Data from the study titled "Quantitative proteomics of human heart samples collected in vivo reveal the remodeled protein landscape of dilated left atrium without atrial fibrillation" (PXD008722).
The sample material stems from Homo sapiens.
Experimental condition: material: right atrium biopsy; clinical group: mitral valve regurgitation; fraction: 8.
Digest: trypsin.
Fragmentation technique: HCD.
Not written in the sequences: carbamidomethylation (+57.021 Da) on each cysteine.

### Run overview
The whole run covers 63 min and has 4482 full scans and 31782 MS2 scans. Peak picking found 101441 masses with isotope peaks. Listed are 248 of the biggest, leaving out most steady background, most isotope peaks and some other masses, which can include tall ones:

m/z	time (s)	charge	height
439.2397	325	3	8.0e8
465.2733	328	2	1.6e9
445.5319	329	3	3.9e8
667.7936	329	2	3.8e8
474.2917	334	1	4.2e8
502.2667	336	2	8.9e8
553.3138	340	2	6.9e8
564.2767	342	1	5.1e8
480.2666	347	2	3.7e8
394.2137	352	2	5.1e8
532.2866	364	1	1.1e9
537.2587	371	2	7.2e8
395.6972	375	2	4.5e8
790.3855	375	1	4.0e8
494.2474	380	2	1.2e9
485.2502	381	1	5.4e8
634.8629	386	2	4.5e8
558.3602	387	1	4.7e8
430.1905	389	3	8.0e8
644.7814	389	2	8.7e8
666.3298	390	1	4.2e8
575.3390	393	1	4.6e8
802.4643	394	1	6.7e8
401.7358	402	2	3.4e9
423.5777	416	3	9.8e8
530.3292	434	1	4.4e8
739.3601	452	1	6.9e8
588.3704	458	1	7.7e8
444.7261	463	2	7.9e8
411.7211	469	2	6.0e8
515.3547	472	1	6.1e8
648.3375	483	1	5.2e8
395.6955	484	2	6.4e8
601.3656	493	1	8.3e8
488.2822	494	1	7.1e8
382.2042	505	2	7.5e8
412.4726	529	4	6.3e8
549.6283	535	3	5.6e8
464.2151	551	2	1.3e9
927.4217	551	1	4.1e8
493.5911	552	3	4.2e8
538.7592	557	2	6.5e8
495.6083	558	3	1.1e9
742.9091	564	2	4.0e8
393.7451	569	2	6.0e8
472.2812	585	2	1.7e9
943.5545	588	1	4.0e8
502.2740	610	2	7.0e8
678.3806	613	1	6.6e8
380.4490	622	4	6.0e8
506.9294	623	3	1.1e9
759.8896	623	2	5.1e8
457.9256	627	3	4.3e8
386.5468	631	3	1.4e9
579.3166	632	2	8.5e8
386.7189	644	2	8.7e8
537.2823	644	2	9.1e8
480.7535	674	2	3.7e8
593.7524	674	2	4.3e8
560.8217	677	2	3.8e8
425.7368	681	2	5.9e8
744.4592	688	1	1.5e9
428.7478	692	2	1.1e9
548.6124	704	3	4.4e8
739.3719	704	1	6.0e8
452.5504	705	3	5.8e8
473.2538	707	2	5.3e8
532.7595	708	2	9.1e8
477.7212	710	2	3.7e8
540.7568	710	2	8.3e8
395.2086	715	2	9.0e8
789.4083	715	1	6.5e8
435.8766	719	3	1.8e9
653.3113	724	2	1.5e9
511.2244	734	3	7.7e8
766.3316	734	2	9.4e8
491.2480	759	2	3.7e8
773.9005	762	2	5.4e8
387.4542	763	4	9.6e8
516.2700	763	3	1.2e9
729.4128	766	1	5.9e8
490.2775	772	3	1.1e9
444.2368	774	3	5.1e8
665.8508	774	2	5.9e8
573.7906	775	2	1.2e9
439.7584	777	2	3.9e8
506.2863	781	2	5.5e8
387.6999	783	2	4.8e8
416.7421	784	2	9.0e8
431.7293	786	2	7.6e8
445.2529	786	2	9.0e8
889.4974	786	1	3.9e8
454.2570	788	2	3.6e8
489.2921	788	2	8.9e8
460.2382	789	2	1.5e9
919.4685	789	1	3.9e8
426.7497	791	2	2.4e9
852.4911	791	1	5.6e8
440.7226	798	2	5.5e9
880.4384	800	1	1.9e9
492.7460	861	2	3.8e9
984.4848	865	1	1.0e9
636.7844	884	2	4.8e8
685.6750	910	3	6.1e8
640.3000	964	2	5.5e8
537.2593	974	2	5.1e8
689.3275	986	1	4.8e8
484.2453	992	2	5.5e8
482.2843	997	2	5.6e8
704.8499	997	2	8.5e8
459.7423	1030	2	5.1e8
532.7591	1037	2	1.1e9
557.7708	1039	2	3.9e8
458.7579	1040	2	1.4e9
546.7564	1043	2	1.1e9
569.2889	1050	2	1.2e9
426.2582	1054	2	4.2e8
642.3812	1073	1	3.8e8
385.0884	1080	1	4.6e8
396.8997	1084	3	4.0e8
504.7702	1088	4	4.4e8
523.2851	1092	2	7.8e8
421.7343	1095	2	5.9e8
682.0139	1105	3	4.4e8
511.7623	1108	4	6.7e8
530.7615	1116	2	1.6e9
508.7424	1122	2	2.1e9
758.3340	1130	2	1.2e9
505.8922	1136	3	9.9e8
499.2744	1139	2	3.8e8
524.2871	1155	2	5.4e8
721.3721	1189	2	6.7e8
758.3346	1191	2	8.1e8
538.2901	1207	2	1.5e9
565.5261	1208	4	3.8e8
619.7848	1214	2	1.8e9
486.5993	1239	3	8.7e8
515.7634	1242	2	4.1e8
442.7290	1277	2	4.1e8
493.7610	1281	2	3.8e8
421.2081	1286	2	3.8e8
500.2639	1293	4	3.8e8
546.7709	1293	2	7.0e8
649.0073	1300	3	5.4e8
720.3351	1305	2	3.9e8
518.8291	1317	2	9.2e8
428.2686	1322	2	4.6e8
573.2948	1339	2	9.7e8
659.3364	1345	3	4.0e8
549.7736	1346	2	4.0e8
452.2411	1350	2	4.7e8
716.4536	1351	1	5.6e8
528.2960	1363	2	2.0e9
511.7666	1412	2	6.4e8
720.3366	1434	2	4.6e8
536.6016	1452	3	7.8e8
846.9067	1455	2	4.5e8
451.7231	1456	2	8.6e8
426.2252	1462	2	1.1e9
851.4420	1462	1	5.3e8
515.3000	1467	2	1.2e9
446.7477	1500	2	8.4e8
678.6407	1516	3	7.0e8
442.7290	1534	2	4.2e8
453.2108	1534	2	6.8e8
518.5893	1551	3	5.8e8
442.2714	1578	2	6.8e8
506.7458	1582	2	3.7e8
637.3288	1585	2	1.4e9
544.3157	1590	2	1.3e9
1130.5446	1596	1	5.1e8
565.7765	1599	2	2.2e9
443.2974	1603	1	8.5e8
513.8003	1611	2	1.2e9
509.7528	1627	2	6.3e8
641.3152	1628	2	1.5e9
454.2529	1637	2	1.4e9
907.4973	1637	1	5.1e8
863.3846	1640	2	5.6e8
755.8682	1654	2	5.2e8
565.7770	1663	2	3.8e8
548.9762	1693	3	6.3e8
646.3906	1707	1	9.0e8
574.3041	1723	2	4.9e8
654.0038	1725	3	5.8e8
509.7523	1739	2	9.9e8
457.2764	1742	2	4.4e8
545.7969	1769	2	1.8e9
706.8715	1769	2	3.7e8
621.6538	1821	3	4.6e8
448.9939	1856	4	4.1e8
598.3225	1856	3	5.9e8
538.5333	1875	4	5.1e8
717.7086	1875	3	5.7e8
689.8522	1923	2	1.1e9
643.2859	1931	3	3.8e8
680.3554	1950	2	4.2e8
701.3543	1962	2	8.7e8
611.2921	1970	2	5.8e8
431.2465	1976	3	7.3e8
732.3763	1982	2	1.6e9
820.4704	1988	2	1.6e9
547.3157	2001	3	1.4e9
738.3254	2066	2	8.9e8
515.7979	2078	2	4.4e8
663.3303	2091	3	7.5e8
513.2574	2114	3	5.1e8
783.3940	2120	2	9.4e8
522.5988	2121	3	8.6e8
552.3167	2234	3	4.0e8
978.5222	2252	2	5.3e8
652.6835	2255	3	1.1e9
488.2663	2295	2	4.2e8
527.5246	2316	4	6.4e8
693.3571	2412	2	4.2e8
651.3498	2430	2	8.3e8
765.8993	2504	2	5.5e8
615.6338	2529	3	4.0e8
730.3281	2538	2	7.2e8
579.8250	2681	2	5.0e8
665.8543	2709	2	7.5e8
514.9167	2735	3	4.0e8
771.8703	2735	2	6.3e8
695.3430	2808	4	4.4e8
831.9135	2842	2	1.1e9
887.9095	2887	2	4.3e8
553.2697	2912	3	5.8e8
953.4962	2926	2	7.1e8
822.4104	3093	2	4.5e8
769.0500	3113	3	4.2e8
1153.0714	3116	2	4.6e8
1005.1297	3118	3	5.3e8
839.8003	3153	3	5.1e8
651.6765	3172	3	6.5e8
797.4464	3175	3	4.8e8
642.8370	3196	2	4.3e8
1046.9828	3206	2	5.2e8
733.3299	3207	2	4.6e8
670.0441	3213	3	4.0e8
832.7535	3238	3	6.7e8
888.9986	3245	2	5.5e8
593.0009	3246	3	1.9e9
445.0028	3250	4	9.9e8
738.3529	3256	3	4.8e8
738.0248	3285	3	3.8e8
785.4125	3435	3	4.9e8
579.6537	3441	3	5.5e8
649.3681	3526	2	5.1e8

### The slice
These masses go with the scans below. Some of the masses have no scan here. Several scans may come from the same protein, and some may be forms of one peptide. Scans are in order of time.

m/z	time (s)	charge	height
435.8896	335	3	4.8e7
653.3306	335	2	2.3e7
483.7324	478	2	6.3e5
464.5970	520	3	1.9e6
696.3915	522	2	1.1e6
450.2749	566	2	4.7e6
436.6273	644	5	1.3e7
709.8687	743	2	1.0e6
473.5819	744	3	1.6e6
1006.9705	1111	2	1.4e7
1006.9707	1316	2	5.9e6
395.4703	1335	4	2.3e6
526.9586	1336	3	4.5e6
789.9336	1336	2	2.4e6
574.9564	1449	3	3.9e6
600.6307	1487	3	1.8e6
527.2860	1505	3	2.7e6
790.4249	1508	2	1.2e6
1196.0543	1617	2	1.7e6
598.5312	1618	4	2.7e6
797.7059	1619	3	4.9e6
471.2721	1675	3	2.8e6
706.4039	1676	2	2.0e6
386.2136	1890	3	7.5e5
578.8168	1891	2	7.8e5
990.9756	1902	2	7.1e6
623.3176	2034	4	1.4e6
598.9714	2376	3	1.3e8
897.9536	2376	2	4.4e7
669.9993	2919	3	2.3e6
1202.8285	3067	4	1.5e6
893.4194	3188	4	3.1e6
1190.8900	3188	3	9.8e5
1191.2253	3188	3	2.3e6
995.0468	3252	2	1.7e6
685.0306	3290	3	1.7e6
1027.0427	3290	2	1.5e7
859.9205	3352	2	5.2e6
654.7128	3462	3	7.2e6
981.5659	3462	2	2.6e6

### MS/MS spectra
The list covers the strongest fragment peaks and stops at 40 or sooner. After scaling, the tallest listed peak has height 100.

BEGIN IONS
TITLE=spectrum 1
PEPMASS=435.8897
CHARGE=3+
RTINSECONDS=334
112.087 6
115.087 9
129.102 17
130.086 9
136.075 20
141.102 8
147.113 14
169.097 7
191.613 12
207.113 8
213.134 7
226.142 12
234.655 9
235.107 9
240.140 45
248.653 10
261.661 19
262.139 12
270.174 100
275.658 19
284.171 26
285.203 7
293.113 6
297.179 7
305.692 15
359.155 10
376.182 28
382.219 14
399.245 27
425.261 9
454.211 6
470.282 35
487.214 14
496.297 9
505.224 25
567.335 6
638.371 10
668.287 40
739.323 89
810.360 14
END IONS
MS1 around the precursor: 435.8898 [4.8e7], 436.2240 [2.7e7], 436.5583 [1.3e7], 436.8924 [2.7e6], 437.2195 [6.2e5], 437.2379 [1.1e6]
What it could be: {"RKNPAAYENDK": 0.99}
Interpreted peaks: 112.087: R-NH3 immonium; 129.102: y1-H2O+; 130.086: y1-NH3+; 136.075: Y immonium; 141.102: int(PA-CO); 147.113: y1+; 169.097: int(PA); 191.613: b3-NH3++; 207.113: int(AY-CO); 235.107: int(AY); 240.140: b4-NH3++; 248.653: b4++; 262.139: y2+; 275.658: b5-NH3++; 284.171: b5++; 285.203: b2+; 293.113: int(YE); 359.155: y3-NH3+; 376.182: y3+; 382.219: b3-NH3+; 399.245: b3+; 454.211: y8++; 487.214: y4-H2O+; 496.297: b4+; 505.224: y4+; 567.335: b5+; 638.371: b6+; 668.287: y5+; 739.323: y6+; 810.360: y7+

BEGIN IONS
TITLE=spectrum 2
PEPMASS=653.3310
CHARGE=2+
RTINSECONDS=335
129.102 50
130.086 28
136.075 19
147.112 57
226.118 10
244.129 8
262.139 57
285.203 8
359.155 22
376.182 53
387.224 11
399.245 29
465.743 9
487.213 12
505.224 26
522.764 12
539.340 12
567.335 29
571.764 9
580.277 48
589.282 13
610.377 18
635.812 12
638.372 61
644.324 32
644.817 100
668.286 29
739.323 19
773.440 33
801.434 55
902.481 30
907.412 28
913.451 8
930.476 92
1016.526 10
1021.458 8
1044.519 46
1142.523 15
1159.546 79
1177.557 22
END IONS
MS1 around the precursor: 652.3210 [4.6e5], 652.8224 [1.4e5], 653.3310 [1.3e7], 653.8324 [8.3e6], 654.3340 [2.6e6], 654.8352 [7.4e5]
Same neutral mass as scan 1, in a different charge state and at about the same time. Recurring here: scan 1's b5+, b6+, y1+, y2+, y3+, y4+, y5+ and y6+.
What it could be: {"RKNPAAYENDK": 0.99}
Interpreted peaks: 129.102: y1-H2O+; 130.086: y1-NH3+; 136.075: Y immonium; 147.112: y1+; 244.129: y2-H2O+; 262.139: y2+; 285.203: b2+; 359.155: y3-NH3+; 376.182: y3+; 399.245: b3+; 465.743: b8++; 487.213: y4-H2O+; 505.224: y4+; 522.764: b9++; 539.340: a5+; 567.335: b5+; 571.764: b10-NH3++; 580.277: b10++; 610.377: a6+; 638.372: b6+; 644.324: prec-H2O++; 644.817: prec-NH3++; 668.286: y5+; 739.323: y6+; 773.440: a7+; 801.434: b7+; 902.481: a8+; 907.412: y8+; 913.451: b8-NH3+; 930.476: b8+; 1016.526: a9+; 1021.458: y9+; 1044.519: b9+; 1142.523: b10-NH3+; 1159.546: b10+

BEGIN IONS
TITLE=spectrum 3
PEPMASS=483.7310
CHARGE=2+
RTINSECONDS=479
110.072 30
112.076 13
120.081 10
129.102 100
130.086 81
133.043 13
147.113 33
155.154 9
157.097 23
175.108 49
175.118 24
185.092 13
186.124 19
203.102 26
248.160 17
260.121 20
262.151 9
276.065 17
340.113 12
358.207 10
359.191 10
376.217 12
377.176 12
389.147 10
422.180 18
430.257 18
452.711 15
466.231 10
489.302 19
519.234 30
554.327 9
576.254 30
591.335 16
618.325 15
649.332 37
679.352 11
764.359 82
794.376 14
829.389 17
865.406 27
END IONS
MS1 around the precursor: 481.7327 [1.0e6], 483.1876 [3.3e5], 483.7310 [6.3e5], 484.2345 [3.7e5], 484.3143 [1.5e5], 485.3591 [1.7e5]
What it could be: {"TTDCLQTK": 0.99}
Interpreted peaks: 129.102: y1-H2O+; 130.086: y1-NH3+; 133.043: C(cam) immonium; 147.113: y1+; 175.108: a2+; 185.092: b2-H2O+; 203.102: b2+; 248.160: y2+; 276.065: int(DC); 358.207: y3-H2O+; 359.191: y3-NH3+; 376.217: y3+; 389.147: int(DCL); 489.302: y4+; 649.332: y5+; 764.359: y6+; 865.406: y7+

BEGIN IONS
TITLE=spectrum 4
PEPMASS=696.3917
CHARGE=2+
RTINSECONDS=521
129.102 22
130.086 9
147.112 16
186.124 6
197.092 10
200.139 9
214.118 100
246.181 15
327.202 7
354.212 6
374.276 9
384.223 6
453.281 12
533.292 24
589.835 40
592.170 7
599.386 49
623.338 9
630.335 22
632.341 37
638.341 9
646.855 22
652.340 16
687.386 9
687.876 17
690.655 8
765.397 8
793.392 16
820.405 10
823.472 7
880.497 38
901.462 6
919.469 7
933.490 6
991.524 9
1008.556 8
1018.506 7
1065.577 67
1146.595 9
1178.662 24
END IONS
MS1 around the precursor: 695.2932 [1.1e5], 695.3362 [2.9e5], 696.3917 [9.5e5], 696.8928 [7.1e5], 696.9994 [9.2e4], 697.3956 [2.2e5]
What it could be: {"VNIGQGSHPQKVK": 0.99}
Interpreted peaks: 129.102: y1-H2O+; 130.086: y1-NH3+; 147.112: y1+; 186.124: a2+; 197.092: b2-NH3+; 214.118: b2+; 246.181: y2+; 327.202: b3+; 354.212: int(PQK); 374.276: y3+; 384.223: b4+; 453.281: int(PQKV); 533.292: y10++; 589.835: y11++; 599.386: y5+; 623.338: b12++; 638.341: y12-NH3++; 646.855: y12++; 687.386: prec-H2O++; 687.876: prec-NH3++; 765.397: a8+; 793.392: b8+; 823.472: y7+; 880.497: y8+; 991.524: y9-NH3+; 1008.556: y9+; 1018.506: b10+; 1065.577: y10+; 1146.595: b11+; 1178.662: y11+

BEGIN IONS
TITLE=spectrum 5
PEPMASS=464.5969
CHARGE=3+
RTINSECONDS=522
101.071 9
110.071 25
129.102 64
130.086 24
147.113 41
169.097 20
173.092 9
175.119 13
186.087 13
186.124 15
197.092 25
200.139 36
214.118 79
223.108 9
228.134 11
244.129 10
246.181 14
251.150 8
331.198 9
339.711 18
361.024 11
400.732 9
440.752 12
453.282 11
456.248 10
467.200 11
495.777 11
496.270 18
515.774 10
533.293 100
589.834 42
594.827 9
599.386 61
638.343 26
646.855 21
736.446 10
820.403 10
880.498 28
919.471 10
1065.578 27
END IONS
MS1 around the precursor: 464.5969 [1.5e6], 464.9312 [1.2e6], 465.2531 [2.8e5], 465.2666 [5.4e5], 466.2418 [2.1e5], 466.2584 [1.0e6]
The same neutral mass as scan 4, in a different charge state and at about the same time. Shared peaks include scan 4's y1+, y2+, y5+, y8+, y10+, y10++, y11++ and y12++.
What it could be: {"VNIGQGSHPQKVK": 0.99}
Interpreted peaks: 101.071: Q immonium; 110.071: H immonium; 129.102: y1-H2O+; 130.086: y1-NH3+; 147.113: y1+; 186.087: int(GQ); 186.124: a2+; 197.092: b2-NH3+; 200.139: int(NI-CO); 214.118: b2+; 228.134: int(NI); 246.181: y2+; 440.752: y8++; 453.282: int(PQKV); 495.777: y9-H2O++; 496.270: y9-NH3++; 533.293: y10++; 589.834: y11++; 599.386: y5+; 638.343: y12-NH3++; 646.855: y12++; 736.446: y6+; 880.498: y8+; 1065.578: y10+

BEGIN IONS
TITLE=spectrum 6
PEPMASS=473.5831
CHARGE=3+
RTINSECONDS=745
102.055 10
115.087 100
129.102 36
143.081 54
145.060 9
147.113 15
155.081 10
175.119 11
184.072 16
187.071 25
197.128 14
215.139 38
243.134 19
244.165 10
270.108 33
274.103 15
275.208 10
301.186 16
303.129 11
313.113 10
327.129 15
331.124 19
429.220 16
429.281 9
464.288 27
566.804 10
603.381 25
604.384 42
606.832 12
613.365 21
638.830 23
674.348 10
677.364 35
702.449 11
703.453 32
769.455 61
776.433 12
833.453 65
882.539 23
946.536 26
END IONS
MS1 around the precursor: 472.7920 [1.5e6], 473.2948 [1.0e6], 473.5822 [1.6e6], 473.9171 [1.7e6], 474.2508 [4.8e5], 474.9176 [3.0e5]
What it could be: {"AAGSGELGVTM(ox)KGPK": 0.99}
Interpreted peaks: 102.055: E immonium; 115.087: a2+; 129.102: y1-H2O+; 143.081: b2+; 145.060: int(GS); 147.113: y1+; 155.081: int(GP); 187.071: int(GE); 215.139: int(EL-CO); 243.134: int(EL); 244.165: y2+; 274.103: int(SGE); 301.186: y3+; 331.124: int(GSGE); 429.281: y4+; 566.804: y11++; 606.832: y13-CH4SO++; 613.365: y6-CH4SO+; 638.830: y13++; 674.348: y14++; 677.364: y6+; 769.455: y8-CH4SO+; 776.433: y7+; 833.453: y8+; 882.539: y9-CH4SO+; 946.536: y9+

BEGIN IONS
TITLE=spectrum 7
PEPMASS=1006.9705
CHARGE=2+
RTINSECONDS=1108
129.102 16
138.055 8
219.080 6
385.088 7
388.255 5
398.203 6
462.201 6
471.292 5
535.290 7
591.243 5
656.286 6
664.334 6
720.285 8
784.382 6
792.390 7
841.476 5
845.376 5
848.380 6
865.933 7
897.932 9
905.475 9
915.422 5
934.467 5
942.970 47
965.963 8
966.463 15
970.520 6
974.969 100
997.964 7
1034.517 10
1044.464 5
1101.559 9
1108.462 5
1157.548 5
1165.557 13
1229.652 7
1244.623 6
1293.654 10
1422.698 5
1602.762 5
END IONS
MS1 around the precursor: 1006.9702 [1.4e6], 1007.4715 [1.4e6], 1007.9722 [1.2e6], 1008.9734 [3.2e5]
What it could be: {"AM(ox)KDEEKMELQEM(ox)QLK": 0.50, "AM(ox)KDEEKMEIQEM(ox)QLK": 0.50}
The sequence fits with Ile and with Leu.
Interpreted peaks (top candidate): 129.102: y1-H2O+; 219.080: b2+; 388.255: y3+; 398.203: b4-CH4SO+; 462.201: b4+; 471.292: y4-CH4SO+; 535.290: y4+; 591.243: b5+; 656.286: b6-CH4SO+; 664.334: y5+; 720.285: b6+; 784.382: b7-CH4SO+; 792.390: y6+; 841.476: y7-CH4SO+; 848.380: b7+; 865.933: y14-CH4SO++; 897.932: y14++; 905.475: y7+; 915.422: b8-CH4SO+; 970.520: y8-CH4SO+; 974.969: prec-CH4SO++; 997.964: prec-H2O++; 1034.517: y8+; 1044.464: b9-CH4SO+; 1101.559: y9-CH4SO+; 1108.462: b9+; 1157.548: b10-CH4SO+; 1165.557: y9+; 1229.652: y10-CH4SO+; 1293.654: y10+; 1422.698: y11+; 1602.762: y13-CH4SO+

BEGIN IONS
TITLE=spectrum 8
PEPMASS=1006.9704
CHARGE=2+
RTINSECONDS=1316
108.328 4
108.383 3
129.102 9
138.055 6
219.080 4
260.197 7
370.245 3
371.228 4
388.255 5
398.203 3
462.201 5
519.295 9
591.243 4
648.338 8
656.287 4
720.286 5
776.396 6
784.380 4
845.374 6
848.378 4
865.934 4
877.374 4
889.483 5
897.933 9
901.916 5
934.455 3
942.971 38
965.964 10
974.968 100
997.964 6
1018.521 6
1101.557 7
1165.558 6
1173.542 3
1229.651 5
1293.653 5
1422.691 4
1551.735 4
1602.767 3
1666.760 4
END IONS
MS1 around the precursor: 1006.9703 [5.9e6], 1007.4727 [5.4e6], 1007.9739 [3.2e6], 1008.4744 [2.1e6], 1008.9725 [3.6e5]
What it could be: {"AM(ox)KDEEKM(ox)ELQEMQLK": 0.50, "AM(ox)KDEEKM(ox)EIQEMQLK": 0.50}
The sequence fits with Ile and with Leu.
Interpreted peaks (top candidate): 129.102: y1-H2O+; 219.080: b2+; 260.197: y2+; 370.245: y3-H2O+; 371.228: y3-NH3+; 388.255: y3+; 398.203: b4-CH4SO+; 462.201: b4+; 519.295: y4+; 591.243: b5+; 648.338: y5+; 656.287: b6-CH4SO+; 720.286: b6+; 776.396: y6+; 784.380: b7-CH4SO+; 848.378: b7+; 865.934: y14-CH4SO++; 877.374: b14++; 889.483: y7+; 897.933: y14++; 974.968: prec-CH4SO++; 997.964: prec-H2O++; 1018.521: y8+; 1101.557: y9-CH4SO+; 1165.558: y9+; 1173.542: b10-CH4SO+; 1229.651: y10-CH4SO+; 1293.653: y10+; 1422.691: y11+; 1551.735: y12+; 1602.767: y13-CH4SO+; 1666.760: y13+

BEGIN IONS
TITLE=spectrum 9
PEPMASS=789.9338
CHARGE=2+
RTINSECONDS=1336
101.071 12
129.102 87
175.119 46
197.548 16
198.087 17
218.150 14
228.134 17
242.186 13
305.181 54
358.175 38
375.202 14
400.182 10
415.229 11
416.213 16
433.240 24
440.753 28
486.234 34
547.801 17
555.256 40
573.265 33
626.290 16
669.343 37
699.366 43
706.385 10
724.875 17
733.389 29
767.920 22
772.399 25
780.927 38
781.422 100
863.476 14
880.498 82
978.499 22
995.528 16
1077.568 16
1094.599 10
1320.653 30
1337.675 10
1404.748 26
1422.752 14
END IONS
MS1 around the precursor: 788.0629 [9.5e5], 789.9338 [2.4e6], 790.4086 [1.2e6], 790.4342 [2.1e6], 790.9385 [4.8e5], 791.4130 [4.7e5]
What it could be: {"IKNEVDSTLTFRR": 0.99}
Interpreted peaks: 175.119: y1+; 242.186: b2+; 440.753: y7++; 547.801: y9++; 669.343: y11++; 699.366: b6+; 724.875: y12-NH3++; 733.389: y12++; 780.927: prec-H2O++; 781.422: prec-NH3++; 863.476: y7-NH3+; 880.498: y7+; 978.499: y8-NH3+; 995.528: y8+; 1077.568: y9-NH3+; 1094.599: y9+; 1320.653: y11-NH3+; 1337.675: y11+; 1404.748: b12+

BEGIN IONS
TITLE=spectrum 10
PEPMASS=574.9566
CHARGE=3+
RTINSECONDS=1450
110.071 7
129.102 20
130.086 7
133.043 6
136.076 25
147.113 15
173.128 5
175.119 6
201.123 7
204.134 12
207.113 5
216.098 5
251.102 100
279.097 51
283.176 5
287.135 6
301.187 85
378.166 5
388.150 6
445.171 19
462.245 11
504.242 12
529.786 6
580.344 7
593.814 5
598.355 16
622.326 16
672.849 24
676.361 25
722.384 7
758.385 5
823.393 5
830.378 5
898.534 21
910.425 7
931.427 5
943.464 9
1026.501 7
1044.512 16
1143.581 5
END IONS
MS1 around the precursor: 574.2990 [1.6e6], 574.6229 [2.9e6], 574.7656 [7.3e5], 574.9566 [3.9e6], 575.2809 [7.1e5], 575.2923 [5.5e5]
What it could be: {"DYVTGGACPSKATIPGK selected as M+1": 0.99}
Interpreted peaks: 129.102: y1-H2O+; 130.086: y1-NH3+; 133.043: C(cam) immonium; 136.076: Y immonium; 147.113: y1+; 173.128: int(VT-CO); 201.123: int(VT); 204.134: y2+; 216.098: int(TGG); 251.102: a2+; 279.097: b2+; 283.176: y3-H2O+; 287.135: int(TGGA); 301.187: y3+; 378.166: b3+; 529.786: y10++; 593.814: y12++; 598.355: int(PSKATI); 622.326: y13++; 672.849: y14++; 722.384: y15++; 898.534: y9+

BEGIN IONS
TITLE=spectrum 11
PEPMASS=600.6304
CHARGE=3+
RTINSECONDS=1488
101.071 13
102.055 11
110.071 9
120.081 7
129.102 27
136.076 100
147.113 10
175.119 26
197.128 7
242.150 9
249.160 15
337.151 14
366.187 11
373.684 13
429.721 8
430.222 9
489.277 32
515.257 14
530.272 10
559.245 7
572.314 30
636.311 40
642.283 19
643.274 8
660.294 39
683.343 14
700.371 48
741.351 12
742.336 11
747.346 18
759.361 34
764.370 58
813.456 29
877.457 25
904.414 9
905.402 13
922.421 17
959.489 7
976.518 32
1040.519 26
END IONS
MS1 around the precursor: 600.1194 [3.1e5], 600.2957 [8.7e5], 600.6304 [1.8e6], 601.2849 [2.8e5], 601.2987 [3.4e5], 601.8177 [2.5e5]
What it could be: {"DNSKNSLYLQM(ox)NSLR selected as M+1": 0.99}
Interpreted peaks: 101.071: Q immonium; 136.076: Y immonium; 175.119: y1+; 242.150: int(LQ); 373.684: y6-H2O++; 430.222: y7-H2O++; 489.277: y4+; 559.245: b5+; 572.314: y5-CH4SO+; 636.311: y5+; 700.371: y6-CH4SO+; 741.351: b7-H2O+; 742.336: b7-NH3+; 747.346: y6-NH3+; 759.361: b7+; 764.370: y6+; 813.456: y7-CH4SO+; 877.457: y7+; 904.414: b8-H2O+; 905.402: b8-NH3+; 922.421: b8+; 976.518: y8-CH4SO+; 1040.519: y8+

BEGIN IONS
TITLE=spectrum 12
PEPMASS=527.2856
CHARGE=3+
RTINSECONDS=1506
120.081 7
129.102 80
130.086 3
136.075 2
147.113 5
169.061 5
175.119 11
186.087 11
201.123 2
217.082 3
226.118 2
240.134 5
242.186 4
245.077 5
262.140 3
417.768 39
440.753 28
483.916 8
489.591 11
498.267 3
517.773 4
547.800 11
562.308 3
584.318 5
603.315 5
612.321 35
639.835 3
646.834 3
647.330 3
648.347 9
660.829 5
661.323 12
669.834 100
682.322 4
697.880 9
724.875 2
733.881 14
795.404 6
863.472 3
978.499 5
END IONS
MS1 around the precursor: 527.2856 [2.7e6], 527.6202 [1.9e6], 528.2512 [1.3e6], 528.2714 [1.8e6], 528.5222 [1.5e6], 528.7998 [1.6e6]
Relative to scan 9, this peptide measures about 0.98 Da heavier. Recurring here: that scan's b2+, y1+, y7++ and y9++. Shifted by that mass, divided by the ion's charge: that scan's y11++ to 669.834, y12++ to 733.881.
What it could be: {"IKN(deam)EVDSTLTFRR": 0.99}
Interpreted peaks: 120.081: F immonium; 175.119: y1+; 217.082: int(N(deam)E-CO); 242.186: b2+; 245.077: int(N(deam)E); 440.753: y7++; 489.591: y12+++; 498.267: y8++; 547.800: y9++; 562.308: y4-NH3+; 603.315: y10-H2O++; 612.321: y10++; 660.829: y11-H2O++; 661.323: y11-NH3++; 669.834: y11++; 724.875: y12-H2O++; 733.881: y12++; 863.472: y7-NH3+; 978.499: y8-NH3+

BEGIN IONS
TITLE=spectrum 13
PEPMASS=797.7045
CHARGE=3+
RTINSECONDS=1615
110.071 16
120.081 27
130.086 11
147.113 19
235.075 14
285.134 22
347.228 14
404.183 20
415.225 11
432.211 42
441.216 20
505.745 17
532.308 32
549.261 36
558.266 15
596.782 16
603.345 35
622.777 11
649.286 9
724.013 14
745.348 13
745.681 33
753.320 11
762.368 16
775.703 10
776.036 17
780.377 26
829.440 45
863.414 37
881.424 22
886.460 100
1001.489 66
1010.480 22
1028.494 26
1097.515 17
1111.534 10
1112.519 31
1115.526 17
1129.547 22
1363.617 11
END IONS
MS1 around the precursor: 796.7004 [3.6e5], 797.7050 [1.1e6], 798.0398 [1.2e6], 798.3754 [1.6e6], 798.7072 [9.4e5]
What it could be: {"HFHGTSLTFSM(ox)QDGPEAGQTVK": 0.99}
Interpreted peaks: 110.071: H immonium; 120.081: F immonium; 130.086: y1-NH3+; 147.113: y1+; 235.075: int(SM(ox)); 285.134: b2+; 347.228: y3+; 404.183: b3-H2O+; 415.225: y8++; 432.211: b8-H2O++; 441.216: b8++; 505.745: b9-H2O++; 532.308: y5+; 549.261: b10-H2O++; 558.266: b10++; 603.345: y6+; 622.777: b11-H2O++; 649.286: b6-H2O+; 753.320: b13++; 762.368: b7-H2O+; 780.377: b7+; 829.440: y8+; 863.414: b8-H2O+; 881.424: b8+; 886.460: y9+; 1001.489: y10+; 1010.480: b9-H2O+; 1028.494: b9+; 1097.515: b10-H2O+; 1111.534: y11-H2O+; 1112.519: y11-NH3+; 1115.526: b10+; 1129.547: y11+; 1363.617: y13+

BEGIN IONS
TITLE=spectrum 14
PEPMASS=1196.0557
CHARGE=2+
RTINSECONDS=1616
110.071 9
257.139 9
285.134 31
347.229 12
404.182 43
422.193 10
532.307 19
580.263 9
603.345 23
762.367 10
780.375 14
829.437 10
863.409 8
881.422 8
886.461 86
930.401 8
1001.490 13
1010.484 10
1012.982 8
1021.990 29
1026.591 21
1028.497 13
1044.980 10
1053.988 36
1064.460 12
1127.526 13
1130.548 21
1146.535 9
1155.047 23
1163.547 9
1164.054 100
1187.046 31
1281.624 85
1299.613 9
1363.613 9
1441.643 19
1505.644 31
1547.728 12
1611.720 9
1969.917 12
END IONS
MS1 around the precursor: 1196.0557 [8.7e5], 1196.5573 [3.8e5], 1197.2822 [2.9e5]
Same neutral mass as scan 13, at another charge and at about the same time. Recurring here: that scan's b9+, y3+, y5+, y6+, y8+, y9+, y10+ and y13+.
What it could be: {"HFHGTSLTFSM(ox)QDGPEAGQTVK": 0.99}
Interpreted peaks: 110.071: H immonium; 257.139: a2+; 285.134: b2+; 347.229: y3+; 404.182: b3-H2O+; 422.193: b3+; 532.307: y5+; 580.263: b5+; 603.345: y6+; 762.367: b7-H2O+; 780.375: b7+; 829.437: y8+; 863.409: b8-H2O+; 881.422: b8+; 886.461: y9+; 930.401: b17++; 1001.490: y10+; 1010.484: b9-H2O+; 1021.990: y20-CH4SO++; 1028.497: b9+; 1044.980: y20-H2O++; 1053.988: y20++; 1064.460: b20-H2O++; 1127.526: y21++; 1164.054: prec-CH4SO++; 1187.046: prec-H2O++; 1299.613: y13-CH4SO+; 1363.613: y13+; 1441.643: b13-CH4SO+; 1505.644: b13+; 1547.728: y15-CH4SO+; 1611.720: y15+; 1969.917: y19+

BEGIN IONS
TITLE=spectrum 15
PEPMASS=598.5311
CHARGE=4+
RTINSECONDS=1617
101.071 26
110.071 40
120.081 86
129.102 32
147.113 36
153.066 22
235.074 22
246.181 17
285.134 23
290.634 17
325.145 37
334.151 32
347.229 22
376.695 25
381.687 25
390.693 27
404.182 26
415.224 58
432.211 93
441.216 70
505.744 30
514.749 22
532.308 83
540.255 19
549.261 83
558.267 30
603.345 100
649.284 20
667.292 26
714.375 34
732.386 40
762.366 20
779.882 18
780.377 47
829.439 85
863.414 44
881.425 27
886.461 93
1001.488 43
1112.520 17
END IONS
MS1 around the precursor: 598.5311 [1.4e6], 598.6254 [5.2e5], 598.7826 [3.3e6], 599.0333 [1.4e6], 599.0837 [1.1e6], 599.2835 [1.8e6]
The same neutral mass as scan 14, in a different charge state and at about the same time. The peaks in common include scan 14's b7+, b8+, y3+, y5+, y6+, y8+, y9+ and y10+.
What it could be: {"HFHGTSLTFSM(ox)QDGPEAGQTVK": 0.99}
Interpreted peaks: 101.071: Q immonium; 110.071: H immonium; 120.081: F immonium; 129.102: y1-H2O+; 147.113: y1+; 235.074: int(SM(ox)); 246.181: y2+; 285.134: b2+; 290.634: b5++; 325.145: b6-H2O++; 334.151: b6++; 347.229: y3+; 381.687: b7-H2O++; 390.693: b7++; 404.182: b3-H2O+; 415.224: y8++; 432.211: b8-H2O++; 441.216: b8++; 505.744: b9-H2O++; 514.749: b9++; 532.308: y5+; 549.261: b10-H2O++; 558.267: b10++; 603.345: y6+; 649.284: b6-H2O+; 667.292: b6+; 714.375: y7-H2O+; 732.386: y7+; 762.366: b7-H2O+; 780.377: b7+; 829.439: y8+; 863.414: b8-H2O+; 881.425: b8+; 886.461: y9+; 1001.488: y10+; 1112.520: y11-NH3+

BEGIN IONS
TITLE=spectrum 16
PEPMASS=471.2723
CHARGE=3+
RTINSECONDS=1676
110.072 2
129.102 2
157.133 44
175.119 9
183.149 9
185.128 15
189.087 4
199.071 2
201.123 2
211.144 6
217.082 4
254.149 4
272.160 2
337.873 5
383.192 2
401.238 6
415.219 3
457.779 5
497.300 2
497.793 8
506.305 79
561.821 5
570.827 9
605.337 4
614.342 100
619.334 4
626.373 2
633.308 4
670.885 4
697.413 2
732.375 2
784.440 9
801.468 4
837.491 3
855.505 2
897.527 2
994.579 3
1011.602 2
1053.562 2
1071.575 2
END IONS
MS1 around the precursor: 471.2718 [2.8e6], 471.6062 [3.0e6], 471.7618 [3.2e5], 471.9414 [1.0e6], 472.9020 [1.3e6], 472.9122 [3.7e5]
What it could be: {"ALSEPLSAAQLRR": 0.99}
Interpreted peaks: 157.133: a2+; 175.119: y1+; 183.149: int(PL-CO); 185.128: b2+; 189.087: int(SE-CO); 199.071: int(SE-H2O); 201.123: int(LS); 211.144: int(PL); 217.082: int(SE); 254.149: b3-H2O+; 272.160: b3+; 383.192: b4-H2O+; 401.238: y7++; 457.779: y8++; 497.300: y9-H2O++; 497.793: y9-NH3++; 506.305: y9++; 561.821: y10-H2O++; 570.827: y10++; 605.337: y11-H2O++; 614.342: y11++; 626.373: y5-NH3+; 670.885: y12++; 697.413: y6-NH3+; 784.440: y7-NH3+; 801.468: y7+; 897.527: y8-NH3+; 994.579: y9-NH3+; 1011.602: y9+

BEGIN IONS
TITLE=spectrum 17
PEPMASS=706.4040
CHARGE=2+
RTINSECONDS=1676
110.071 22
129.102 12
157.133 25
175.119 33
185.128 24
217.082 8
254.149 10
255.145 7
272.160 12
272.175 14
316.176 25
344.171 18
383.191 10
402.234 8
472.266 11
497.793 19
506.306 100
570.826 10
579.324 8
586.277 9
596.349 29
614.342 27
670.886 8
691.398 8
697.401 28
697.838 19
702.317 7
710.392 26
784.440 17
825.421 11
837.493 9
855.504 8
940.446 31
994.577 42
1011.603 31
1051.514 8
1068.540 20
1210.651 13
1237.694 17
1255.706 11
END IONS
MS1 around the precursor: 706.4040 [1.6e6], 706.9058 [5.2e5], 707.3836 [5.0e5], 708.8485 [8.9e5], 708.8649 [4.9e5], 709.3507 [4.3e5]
Same neutral mass as scan 16, in a different charge state and at about the same time. The peaks in common include that scan's b2+, b3+, y1+, y9+, y9++, y10++, y11++ and y12++.
What it could be: {"ALSEPLSAAQLRR": 0.90}
Interpreted peaks: 157.133: a2+; 175.119: y1+; 185.128: b2+; 217.082: int(SE); 254.149: b3-H2O+; 272.160: b3+; 383.191: b4-H2O+; 497.793: y9-NH3++; 506.306: y9++; 570.826: y10++; 614.342: y11++; 670.886: y12++; 697.401: prec-H2O++; 784.440: y7-NH3+; 994.577: y9-NH3+; 1011.603: y9+; 1210.651: y11-NH3+; 1237.694: b12+

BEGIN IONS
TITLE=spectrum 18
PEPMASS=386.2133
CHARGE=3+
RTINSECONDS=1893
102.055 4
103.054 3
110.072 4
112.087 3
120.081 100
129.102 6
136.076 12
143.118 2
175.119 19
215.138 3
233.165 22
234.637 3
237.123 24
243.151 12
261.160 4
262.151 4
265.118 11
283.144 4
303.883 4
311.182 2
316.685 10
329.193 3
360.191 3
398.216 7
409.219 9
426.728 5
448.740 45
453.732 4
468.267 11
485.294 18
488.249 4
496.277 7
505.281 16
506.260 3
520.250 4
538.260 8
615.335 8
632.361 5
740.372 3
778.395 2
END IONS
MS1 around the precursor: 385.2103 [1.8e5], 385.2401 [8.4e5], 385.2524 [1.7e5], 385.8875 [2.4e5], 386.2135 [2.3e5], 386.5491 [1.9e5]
What it could be: {"FLTYFPGRR": 0.99}
Interpreted peaks: 112.087: R-NH3 immonium; 120.081: F immonium; 136.076: Y immonium; 175.119: y1+; 215.138: int(LT); 233.165: a2+; 234.637: y4-NH3++; 237.123: int(TY-CO); 243.151: y4++; 261.160: b2+; 265.118: int(TY); 311.182: int(PGR); 316.685: y5++; 398.216: y6++; 448.740: y7++; 468.267: y4-NH3+; 485.294: y4+; 496.277: y8-H2O++; 505.281: y8++; 615.335: y5-NH3+; 632.361: y5+; 778.395: y6-NH3+

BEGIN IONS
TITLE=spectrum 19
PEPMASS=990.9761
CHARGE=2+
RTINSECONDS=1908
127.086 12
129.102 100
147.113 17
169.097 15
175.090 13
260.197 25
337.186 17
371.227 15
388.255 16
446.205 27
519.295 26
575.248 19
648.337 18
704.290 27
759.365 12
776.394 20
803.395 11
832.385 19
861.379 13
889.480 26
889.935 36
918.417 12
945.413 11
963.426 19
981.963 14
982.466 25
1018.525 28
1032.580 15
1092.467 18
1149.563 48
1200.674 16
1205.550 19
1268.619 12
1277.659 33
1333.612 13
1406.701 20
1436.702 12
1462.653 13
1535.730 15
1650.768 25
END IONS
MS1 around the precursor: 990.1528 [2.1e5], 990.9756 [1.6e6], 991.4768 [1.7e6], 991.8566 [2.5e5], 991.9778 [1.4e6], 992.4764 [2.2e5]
What it could be: {"AMKDEEKMELQEMQLK": 0.50, "AMKDEEKMEIQEMQLK": 0.50}
The sequence fits with Ile and with Leu.
Interpreted peaks (top candidate): 129.102: y1-H2O+; 147.113: y1+; 175.090: a2+; 260.197: y2+; 371.227: y3-NH3+; 388.255: y3+; 446.205: b4+; 519.295: y4+; 575.248: b5+; 648.337: y5+; 704.290: b6+; 759.365: y6-NH3+; 776.394: y6+; 832.385: b7+; 861.379: b14++; 889.480: y7+; 889.935: y14++; 945.413: b8-H2O+; 963.426: b8+; 981.963: prec-H2O++; 982.466: prec-NH3++; 1018.525: y8+; 1092.467: b9+; 1149.563: y9+; 1205.550: b10+; 1277.659: y10+; 1333.612: b11+; 1406.701: y11+; 1462.653: b12+; 1535.730: y12+; 1650.768: y13+

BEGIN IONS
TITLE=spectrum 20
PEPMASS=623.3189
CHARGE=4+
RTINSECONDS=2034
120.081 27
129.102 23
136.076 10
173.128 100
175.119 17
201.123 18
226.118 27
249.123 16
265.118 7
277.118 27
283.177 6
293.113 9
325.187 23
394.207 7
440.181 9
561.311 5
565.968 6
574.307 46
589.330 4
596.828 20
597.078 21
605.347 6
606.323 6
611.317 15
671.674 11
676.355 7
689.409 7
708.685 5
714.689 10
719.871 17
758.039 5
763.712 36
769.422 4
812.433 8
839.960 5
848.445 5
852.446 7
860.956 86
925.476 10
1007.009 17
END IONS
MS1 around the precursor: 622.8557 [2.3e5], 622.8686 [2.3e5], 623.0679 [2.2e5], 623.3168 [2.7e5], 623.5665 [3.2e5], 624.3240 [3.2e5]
What it could be: {"SIFEYEPGKSSILQHERPTDR selected as M+1": 0.90}
Interpreted peaks: 120.081: F immonium; 136.076: Y immonium; 173.128: a2+; 175.119: y1+; 201.123: b2+; 249.123: int(FE-CO); 265.118: int(EY-CO); 277.118: int(FE); 283.177: int(PGK); 293.113: int(EY); 440.181: int(FEY); 574.307: y15+++; 671.674: y17+++; 676.355: y11++; 714.689: y18+++; 719.871: y12++; 763.712: y19+++; 812.433: y14++; 852.446: y15-NH3++; 860.956: y15++; 925.476: y16++; 1007.009: y17++

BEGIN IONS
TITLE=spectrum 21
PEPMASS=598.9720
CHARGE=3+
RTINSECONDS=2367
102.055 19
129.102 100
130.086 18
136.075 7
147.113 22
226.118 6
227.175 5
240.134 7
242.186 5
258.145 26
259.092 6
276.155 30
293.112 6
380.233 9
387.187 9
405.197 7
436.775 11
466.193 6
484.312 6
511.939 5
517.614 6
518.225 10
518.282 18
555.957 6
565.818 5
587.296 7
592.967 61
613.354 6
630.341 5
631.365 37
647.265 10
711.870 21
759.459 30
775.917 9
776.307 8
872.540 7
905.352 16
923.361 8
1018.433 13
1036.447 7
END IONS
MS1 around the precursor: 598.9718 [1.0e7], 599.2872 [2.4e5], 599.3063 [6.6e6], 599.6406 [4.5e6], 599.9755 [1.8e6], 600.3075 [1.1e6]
What it could be: {"EDKYEEEIKLLEEK": 0.99}
Interpreted peaks: 102.055: a1+; 129.102: y1-H2O+; 130.086: y1-NH3+; 136.075: Y immonium; 147.113: y1+; 227.175: int(LL); 242.186: int(IK); 258.145: y2-H2O+; 259.092: int(EE); 276.155: y2+; 293.112: int(YE); 380.233: y6++; 387.187: y3-H2O+; 405.197: y3+; 436.775: y7++; 484.312: int(EIKL); 517.614: y12+++; 518.225: b4-H2O+; 518.282: y4+; 555.957: y13+++; 565.818: y9++; 592.967: prec-H2O+++; 613.354: y5-H2O+; 630.341: y10++; 631.365: y5+; 647.265: b5-H2O+; 711.870: y11++; 759.459: y6+; 775.917: y12++; 776.307: b6-H2O+; 872.540: y7+; 905.352: b7-H2O+; 923.361: b7+; 1018.433: b8-H2O+; 1036.447: b8+

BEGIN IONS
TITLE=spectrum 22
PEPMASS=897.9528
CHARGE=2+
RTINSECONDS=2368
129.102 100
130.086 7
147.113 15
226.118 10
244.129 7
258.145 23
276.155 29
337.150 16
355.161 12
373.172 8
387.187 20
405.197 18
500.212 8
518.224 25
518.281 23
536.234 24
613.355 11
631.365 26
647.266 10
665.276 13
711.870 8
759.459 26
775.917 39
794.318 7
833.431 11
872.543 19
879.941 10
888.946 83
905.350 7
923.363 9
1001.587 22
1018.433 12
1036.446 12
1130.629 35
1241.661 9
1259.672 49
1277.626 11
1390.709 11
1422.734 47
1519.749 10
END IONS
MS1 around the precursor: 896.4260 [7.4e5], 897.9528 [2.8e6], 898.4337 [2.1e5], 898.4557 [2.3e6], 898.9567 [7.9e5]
Same neutral mass as scan 21, at another charge and at about the same time. The peaks in common include that scan's y2+, y3+, y4+, y5+, y6+, y7+, y11++ and y12++.
What it could be: {"EDKYEEEIKLLEEK": 0.99}
Interpreted peaks: 129.102: y1-H2O+; 130.086: y1-NH3+; 147.113: y1+; 244.129: int(DK); 258.145: y2-H2O+; 276.155: y2+; 355.161: b3-H2O+; 373.172: b3+; 387.187: y3-H2O+; 405.197: y3+; 518.224: b4-H2O+; 518.281: y4+; 536.234: b4+; 613.355: y5-H2O+; 631.365: y5+; 647.266: b5-H2O+; 665.276: b5+; 711.870: y11++; 759.459: y6+; 775.917: y12++; 794.318: b6+; 833.431: y13++; 872.543: y7+; 888.946: prec-H2O++; 905.350: b7-H2O+; 923.363: b7+; 1001.587: y8+; 1018.433: b8-H2O+; 1036.446: b8+; 1130.629: y9+; 1241.661: y10-H2O+; 1259.672: y10+; 1277.626: b10+; 1390.709: b11+; 1422.734: y11+; 1519.749: b12+

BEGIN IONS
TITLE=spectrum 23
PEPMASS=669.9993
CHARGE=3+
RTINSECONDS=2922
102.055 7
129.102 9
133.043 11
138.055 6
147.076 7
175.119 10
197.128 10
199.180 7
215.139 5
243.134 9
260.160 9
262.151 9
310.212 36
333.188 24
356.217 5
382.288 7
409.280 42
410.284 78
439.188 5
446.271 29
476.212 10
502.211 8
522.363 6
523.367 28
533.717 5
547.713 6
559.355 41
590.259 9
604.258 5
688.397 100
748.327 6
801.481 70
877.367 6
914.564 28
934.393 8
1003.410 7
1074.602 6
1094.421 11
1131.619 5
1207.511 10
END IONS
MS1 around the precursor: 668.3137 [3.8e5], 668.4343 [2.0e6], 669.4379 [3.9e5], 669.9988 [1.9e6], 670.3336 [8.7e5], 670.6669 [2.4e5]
What it could be: {"AM(ox)KGAGTDEGCLIEILASR": 0.99}
Interpreted peaks: 102.055: E immonium; 133.043: C(cam) immonium; 175.119: y1+; 215.139: int(IE-CO); 243.134: int(IE); 262.151: y2+; 333.188: y3+; 356.217: int(LIE); 439.188: b9++; 446.271: y4+; 547.713: b11++; 559.355: y5+; 604.258: b12++; 688.397: y6+; 748.327: b8+; 801.481: y7+; 877.367: b9+; 914.564: y8+; 934.393: b10+; 1074.602: y9+; 1094.421: b11+; 1131.619: y10+; 1207.511: b12+

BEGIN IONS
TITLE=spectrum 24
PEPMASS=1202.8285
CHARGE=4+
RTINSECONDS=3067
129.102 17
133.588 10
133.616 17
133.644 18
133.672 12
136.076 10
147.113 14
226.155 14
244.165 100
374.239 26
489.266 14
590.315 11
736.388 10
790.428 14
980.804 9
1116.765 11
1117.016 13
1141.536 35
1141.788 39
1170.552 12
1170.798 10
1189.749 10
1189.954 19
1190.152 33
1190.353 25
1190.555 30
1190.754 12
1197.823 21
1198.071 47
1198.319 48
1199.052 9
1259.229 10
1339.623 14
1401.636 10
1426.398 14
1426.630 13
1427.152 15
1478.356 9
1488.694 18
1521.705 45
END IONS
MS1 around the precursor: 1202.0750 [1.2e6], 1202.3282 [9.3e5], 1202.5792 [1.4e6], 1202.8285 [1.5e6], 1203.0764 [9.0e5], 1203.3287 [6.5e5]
What it could be: unknown

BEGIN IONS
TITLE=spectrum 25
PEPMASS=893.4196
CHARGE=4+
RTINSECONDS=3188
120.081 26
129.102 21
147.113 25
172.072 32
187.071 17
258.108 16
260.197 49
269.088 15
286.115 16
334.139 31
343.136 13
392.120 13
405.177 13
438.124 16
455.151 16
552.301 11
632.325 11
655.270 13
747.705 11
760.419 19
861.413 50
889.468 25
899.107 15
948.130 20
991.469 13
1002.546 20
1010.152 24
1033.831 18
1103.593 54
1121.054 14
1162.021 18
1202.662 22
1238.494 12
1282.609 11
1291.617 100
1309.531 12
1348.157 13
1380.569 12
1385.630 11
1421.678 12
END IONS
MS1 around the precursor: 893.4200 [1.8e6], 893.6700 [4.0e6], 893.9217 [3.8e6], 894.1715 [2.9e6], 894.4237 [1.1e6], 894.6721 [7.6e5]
What it could be: {"NGNGEAGEFLPEDFRDGEYEAAVTLEKQEDLK": 0.99}
Interpreted peaks: 120.081: F immonium; 129.102: y1-H2O+; 147.113: y1+; 172.072: b2+; 187.071: int(GE); 258.108: int(QE); 260.197: y2+; 269.088: b3-NH3+; 286.115: b3+; 334.139: int(GEF); 343.136: b4+; 405.177: int(AGEF); 455.151: b5-NH3+; 552.301: y9++; 632.325: y5+; 747.705: y19+++; 760.419: y6+; 861.413: y22+++; 889.468: y7+; 899.107: y23+++; 948.130: y24+++; 1002.546: y8+; 1010.152: y26+++; 1033.831: y27+++; 1103.593: y9+; 1121.054: y19++; 1202.662: y10+; 1282.609: y22-H2O++; 1291.617: y22++; 1348.157: y23++

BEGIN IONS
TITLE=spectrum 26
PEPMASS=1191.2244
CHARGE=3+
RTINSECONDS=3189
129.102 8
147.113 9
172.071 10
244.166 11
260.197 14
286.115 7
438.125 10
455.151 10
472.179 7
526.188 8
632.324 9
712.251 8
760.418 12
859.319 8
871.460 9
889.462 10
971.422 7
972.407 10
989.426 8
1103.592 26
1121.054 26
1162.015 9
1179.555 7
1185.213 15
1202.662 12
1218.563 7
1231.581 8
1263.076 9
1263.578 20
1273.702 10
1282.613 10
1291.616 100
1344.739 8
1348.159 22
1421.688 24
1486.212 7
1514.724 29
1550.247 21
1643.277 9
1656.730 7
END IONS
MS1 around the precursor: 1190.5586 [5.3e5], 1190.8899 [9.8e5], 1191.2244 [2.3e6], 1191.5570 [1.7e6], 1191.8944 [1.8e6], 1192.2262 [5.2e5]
What it could be: {"NGNGEAGEFLPEDFRDGEYEAAVTLEKQEDLK selected as M+1": 0.99}
Interpreted peaks: 129.102: y1-H2O+; 147.113: y1+; 172.071: b2+; 260.197: y2+; 286.115: b3+; 455.151: b5-NH3+; 472.179: b5+; 526.188: b6-NH3+; 632.324: y5+; 712.251: b8-NH3+; 760.418: y6+; 859.319: b9-NH3+; 889.462: y7+; 971.422: b10-H2O+; 972.407: b10-NH3+; 989.426: b10+; 1103.592: y9+; 1121.054: y19++; 1185.213: prec-NH3+++; 1202.662: y10+; 1273.702: y11+; 1282.613: y22-H2O++; 1291.616: y22++; 1344.739: y12+; 1348.159: y23++; 1421.688: y24++; 1486.212: y25++; 1514.724: y26++; 1550.247: y27++; 1643.277: y29++

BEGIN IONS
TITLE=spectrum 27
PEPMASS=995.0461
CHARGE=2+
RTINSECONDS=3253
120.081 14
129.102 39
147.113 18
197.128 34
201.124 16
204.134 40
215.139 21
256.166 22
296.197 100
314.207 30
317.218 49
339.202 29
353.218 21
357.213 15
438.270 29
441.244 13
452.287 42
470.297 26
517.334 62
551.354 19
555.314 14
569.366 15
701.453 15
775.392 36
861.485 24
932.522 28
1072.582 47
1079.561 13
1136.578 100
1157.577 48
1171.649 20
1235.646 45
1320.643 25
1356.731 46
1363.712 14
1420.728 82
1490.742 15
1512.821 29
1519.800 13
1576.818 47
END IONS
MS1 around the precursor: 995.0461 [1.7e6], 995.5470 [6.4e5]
What it could be: {"ITVVGVGQVGM(ox)ACAISILGK": 0.99}
Interpreted peaks: 129.102: y1-H2O+; 147.113: y1+; 197.128: b2-H2O+; 201.124: int(TV); 204.134: y2+; 215.139: b2+; 296.197: b3-H2O+; 314.207: b3+; 317.218: y3+; 357.213: int(TVVG); 452.287: b5-H2O+; 470.297: b5+; 517.334: y5+; 551.354: b6-H2O+; 569.366: b6+; 701.453: y7+; 861.485: y8+; 932.522: y9+; 1072.582: y11-CH4SO+; 1079.561: y10+; 1136.578: y11+; 1171.649: y12-CH4SO+; 1235.646: y12+; 1356.731: y14-CH4SO+; 1363.712: y13+; 1420.728: y14+; 1512.821: y16-CH4SO+; 1519.800: y15+; 1576.818: y16+
Likely co-fragmented peptide: AIAELGIYPAVDPLDSTSR (2+, m/z 994.52): 256.166: b3+; 555.314: b6+; 775.392: y7+; 1157.577: y11+; 1320.643: y12+; 1490.742: y14+

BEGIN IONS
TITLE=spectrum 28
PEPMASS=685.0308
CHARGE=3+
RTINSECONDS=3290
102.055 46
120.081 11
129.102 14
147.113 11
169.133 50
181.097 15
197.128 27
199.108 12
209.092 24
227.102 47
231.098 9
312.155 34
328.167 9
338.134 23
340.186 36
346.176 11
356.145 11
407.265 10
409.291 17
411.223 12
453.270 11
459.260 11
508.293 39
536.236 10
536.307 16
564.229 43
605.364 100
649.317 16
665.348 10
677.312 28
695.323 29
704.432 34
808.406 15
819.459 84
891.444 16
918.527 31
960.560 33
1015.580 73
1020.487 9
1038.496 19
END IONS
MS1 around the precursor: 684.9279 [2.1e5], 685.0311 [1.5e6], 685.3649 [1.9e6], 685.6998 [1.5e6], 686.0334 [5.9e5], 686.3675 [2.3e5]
What it could be: {"EPEPEIITEPVDVPTFLK": 0.99}
Interpreted peaks: 102.055: a1+; 120.081: F immonium; 129.102: y1-H2O+; 147.113: y1+; 169.133: int(PV-CO); 197.128: int(PV); 199.108: a2+; 209.092: b2-H2O+; 227.102: b2+; 231.098: int(TE); 312.155: int(PVD); 328.167: int(PTF-H2O); 338.134: b3-H2O+; 340.186: int(PEI); 346.176: int(PTF); 356.145: b3+; 407.265: y3+; 411.223: int(PVDV); 453.270: int(PEII); 459.260: int(PTFL); 508.293: y9++; 564.229: b5-H2O+; 605.364: y5+; 677.312: b6-H2O+; 695.323: b6+; 704.432: y6+; 808.406: b7+; 819.459: y7+; 891.444: b8-H2O+; 918.527: y8+; 1015.580: y9+; 1020.487: b9-H2O+; 1038.496: b9+

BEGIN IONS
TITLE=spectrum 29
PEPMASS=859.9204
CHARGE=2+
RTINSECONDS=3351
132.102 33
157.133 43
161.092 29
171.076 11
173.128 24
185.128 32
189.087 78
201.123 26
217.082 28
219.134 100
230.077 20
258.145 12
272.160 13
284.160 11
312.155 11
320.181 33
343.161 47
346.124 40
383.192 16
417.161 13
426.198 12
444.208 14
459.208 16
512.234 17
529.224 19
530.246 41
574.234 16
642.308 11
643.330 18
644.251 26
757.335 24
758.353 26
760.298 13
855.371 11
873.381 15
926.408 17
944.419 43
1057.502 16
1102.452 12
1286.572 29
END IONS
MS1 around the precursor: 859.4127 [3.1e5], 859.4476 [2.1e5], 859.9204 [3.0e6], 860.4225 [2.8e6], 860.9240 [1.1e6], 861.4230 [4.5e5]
What it could be: {"AISEELDN(deam)ALNDITSL": 0.99}
Interpreted peaks: 132.102: y1+; 157.133: a2+; 161.092: int(TS-CO); 171.076: int(TS-H2O); 185.128: b2+; 189.087: int(TS); 201.123: y2-H2O+; 217.082: int(SE); 219.134: y2+; 230.077: int(ND); 272.160: b3+; 320.181: y3+; 343.161: int(LND); 346.124: int(SEE); 383.192: b4-H2O+; 444.208: int(NDIT); 459.208: int(ISEE); 512.234: b5-H2O+; 530.246: b5+; 643.330: b6+; 758.353: b7+; 855.371: b8-H2O+; 873.381: b8+; 926.408: b9-H2O+; 944.419: b9+; 1057.502: b10+; 1286.572: b12+

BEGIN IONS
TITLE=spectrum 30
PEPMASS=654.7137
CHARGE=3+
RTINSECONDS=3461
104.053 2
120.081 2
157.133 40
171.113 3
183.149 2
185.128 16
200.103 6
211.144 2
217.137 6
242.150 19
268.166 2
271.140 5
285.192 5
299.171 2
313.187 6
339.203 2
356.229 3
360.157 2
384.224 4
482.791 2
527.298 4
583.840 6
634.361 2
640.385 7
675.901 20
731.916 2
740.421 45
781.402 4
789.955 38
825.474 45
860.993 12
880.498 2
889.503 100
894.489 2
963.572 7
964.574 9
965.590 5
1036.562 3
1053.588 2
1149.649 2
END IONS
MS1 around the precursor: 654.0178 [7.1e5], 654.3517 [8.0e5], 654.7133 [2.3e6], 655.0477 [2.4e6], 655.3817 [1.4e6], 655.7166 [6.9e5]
What it could be: {"ALGAAVEALLAALGAANRGPR": 0.90}
Interpreted peaks: 157.133: a2+; 171.113: int(LG); 185.128: b2+; 200.103: int(GAA); 242.150: b3+; 285.192: a4+; 299.171: int(GAAV); 313.187: b4+; 356.229: a5+; 384.224: b5+; 527.298: y11++; 583.840: y12++; 640.385: y13++; 675.901: y14++; 740.421: y15++; 781.402: y8-NH3+; 789.955: y16++; 825.474: y17++; 860.993: y18++; 880.498: y19-H2O++; 889.503: y19++; 894.489: y9-NH3+; 1036.562: y11-NH3+; 1053.588: y11+; 1149.649: y12-NH3+

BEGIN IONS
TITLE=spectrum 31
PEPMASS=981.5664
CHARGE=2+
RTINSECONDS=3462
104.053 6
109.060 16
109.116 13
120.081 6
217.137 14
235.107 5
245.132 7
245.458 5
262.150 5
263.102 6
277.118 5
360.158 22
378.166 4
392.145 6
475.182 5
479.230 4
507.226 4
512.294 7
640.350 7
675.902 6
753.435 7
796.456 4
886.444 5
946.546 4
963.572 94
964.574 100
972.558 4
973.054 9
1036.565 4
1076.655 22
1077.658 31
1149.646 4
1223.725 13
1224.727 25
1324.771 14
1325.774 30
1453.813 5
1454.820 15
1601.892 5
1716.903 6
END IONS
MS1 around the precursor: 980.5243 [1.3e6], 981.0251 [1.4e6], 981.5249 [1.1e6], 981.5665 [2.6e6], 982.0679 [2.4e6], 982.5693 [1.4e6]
What it could be: {"ALGAAVEALLAALGAANRGPR": 0.60}
Interpreted peaks: 675.902: y14++; 796.456: b9+; 972.558: prec-H2O++; 973.054: prec-NH3++; 1036.565: y11-NH3+; 1149.646: y12-NH3+
Likely co-fragmented peptide: MLDFETFLPILQHISR (2+, m/z 980.52): 245.132: b2+; 262.150: y2+; 360.158: b3+; 507.226: b4+; 512.294: y4+; 640.350: y5+; 753.435: y6+; 963.572: y8+; 1076.655: y9+; 1223.725: y10+; 1324.771: y11+; 1453.813: y12+

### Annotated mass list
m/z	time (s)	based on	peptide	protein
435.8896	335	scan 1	RKNPAAYENDK	UQCRQ
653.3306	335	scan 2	RKNPAAYENDK	UQCRQ
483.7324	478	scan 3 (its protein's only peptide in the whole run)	TTDCLQTK	PEAK1 (rests on one peptide)
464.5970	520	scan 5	VNIGQGSHPQKVK	FLNB
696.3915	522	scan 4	VNIGQGSHPQKVK	FLNB
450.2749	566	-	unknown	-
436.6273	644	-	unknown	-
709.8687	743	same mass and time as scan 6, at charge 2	AAGSGELGVTM(ox)KGPK	FLNB
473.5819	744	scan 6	AAGSGELGVTM(ox)KGPK	FLNB
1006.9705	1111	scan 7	AM(ox)KDEEKMELQEM(ox)QLK (I or L uncertain)	TPM2 (or a close relative)
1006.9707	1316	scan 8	AM(ox)KDEEKM(ox)ELQEMQLK (I or L uncertain)	TPM2 (or a close relative)
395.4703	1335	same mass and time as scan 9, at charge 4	IKNEVDSTLTFRR	SDHB
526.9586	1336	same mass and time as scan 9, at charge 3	IKNEVDSTLTFRR	SDHB
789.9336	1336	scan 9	IKNEVDSTLTFRR	SDHB
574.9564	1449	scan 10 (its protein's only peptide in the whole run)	DYVTGGACPSKATIPGK selected as M+1	RDH13 (rests on one peptide)
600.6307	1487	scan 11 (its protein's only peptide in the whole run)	DNSKNSLYLQM(ox)NSLR selected as M+1	IGHV3-43D (or a close relative) (rests on one peptide)
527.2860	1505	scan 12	IKN(deam)EVDSTLTFRR	SDHB
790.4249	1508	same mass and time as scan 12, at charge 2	IKN(deam)EVDSTLTFRR	SDHB
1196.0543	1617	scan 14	HFHGTSLTFSM(ox)QDGPEAGQTVK	FHIT
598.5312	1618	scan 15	HFHGTSLTFSM(ox)QDGPEAGQTVK	FHIT
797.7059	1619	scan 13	HFHGTSLTFSM(ox)QDGPEAGQTVK	FHIT
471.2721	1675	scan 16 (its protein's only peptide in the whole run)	ALSEPLSAAQLRR	CHPT1 (rests on one peptide)
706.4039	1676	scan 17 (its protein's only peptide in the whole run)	ALSEPLSAAQLRR	CHPT1 (rests on one peptide)
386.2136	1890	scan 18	FLTYFPGRR	CDK11A (or a close relative)
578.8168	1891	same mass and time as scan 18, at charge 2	FLTYFPGRR	CDK11A (or a close relative)
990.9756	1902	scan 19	AMKDEEKMELQEMQLK (I or L uncertain)	TPM2 (or a close relative)
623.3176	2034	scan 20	SIFEYEPGKSSILQHERPTDR selected as M+1	a variant or close relative of SORBS2
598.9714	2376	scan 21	EDKYEEEIKLLEEK	TPM2
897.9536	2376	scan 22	EDKYEEEIKLLEEK	TPM2
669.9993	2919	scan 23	AM(ox)KGAGTDEGCLIEILASR	ANXA4
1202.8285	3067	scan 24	unknown	-
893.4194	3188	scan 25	NGNGEAGEFLPEDFRDGEYEAAVTLEKQEDLK	ANKRD1
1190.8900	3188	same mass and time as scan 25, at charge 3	NGNGEAGEFLPEDFRDGEYEAAVTLEKQEDLK	ANKRD1
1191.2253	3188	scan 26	NGNGEAGEFLPEDFRDGEYEAAVTLEKQEDLK selected as M+1	ANKRD1
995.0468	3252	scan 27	ITVVGVGQVGM(ox)ACAISILGK	LDHB
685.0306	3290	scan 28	EPEPEIITEPVDVPTFLK	ANKRD1
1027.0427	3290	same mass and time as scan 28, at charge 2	EPEPEIITEPVDVPTFLK	ANKRD1
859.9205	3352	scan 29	AISEELDN(deam)ALNDITSL	TPM2
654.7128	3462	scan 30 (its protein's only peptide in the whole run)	ALGAAVEALLAALGAANRGPR	CTF1 (rests on one peptide)
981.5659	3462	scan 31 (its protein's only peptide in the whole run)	ALGAAVEALLAALGAANRGPR (uncertain)	CTF1, if the peptide is right (rests on one peptide)

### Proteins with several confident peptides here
- Scans 4, 5 and 6: 2 peptides of Filamin-B (FLNB, O75369). These scans cover residues 481-495 and 734-746 of its 2602 residues.
- Scans 7, 8, 19, 21, 22 and 29: 3 peptides of Tropomyosin beta chain (TPM2, P07951). These scans cover residues 134-149, 218-231 and 269-284 of its 284 residues. 1 of the peptides could also come from a close relative.
- Scans 25, 26 and 28: 2 peptides of Ankyrin repeat domain-containing protein 1 (ANKRD1, Q15327). These scans cover residues 15-46 and 109-126 of its 319 residues.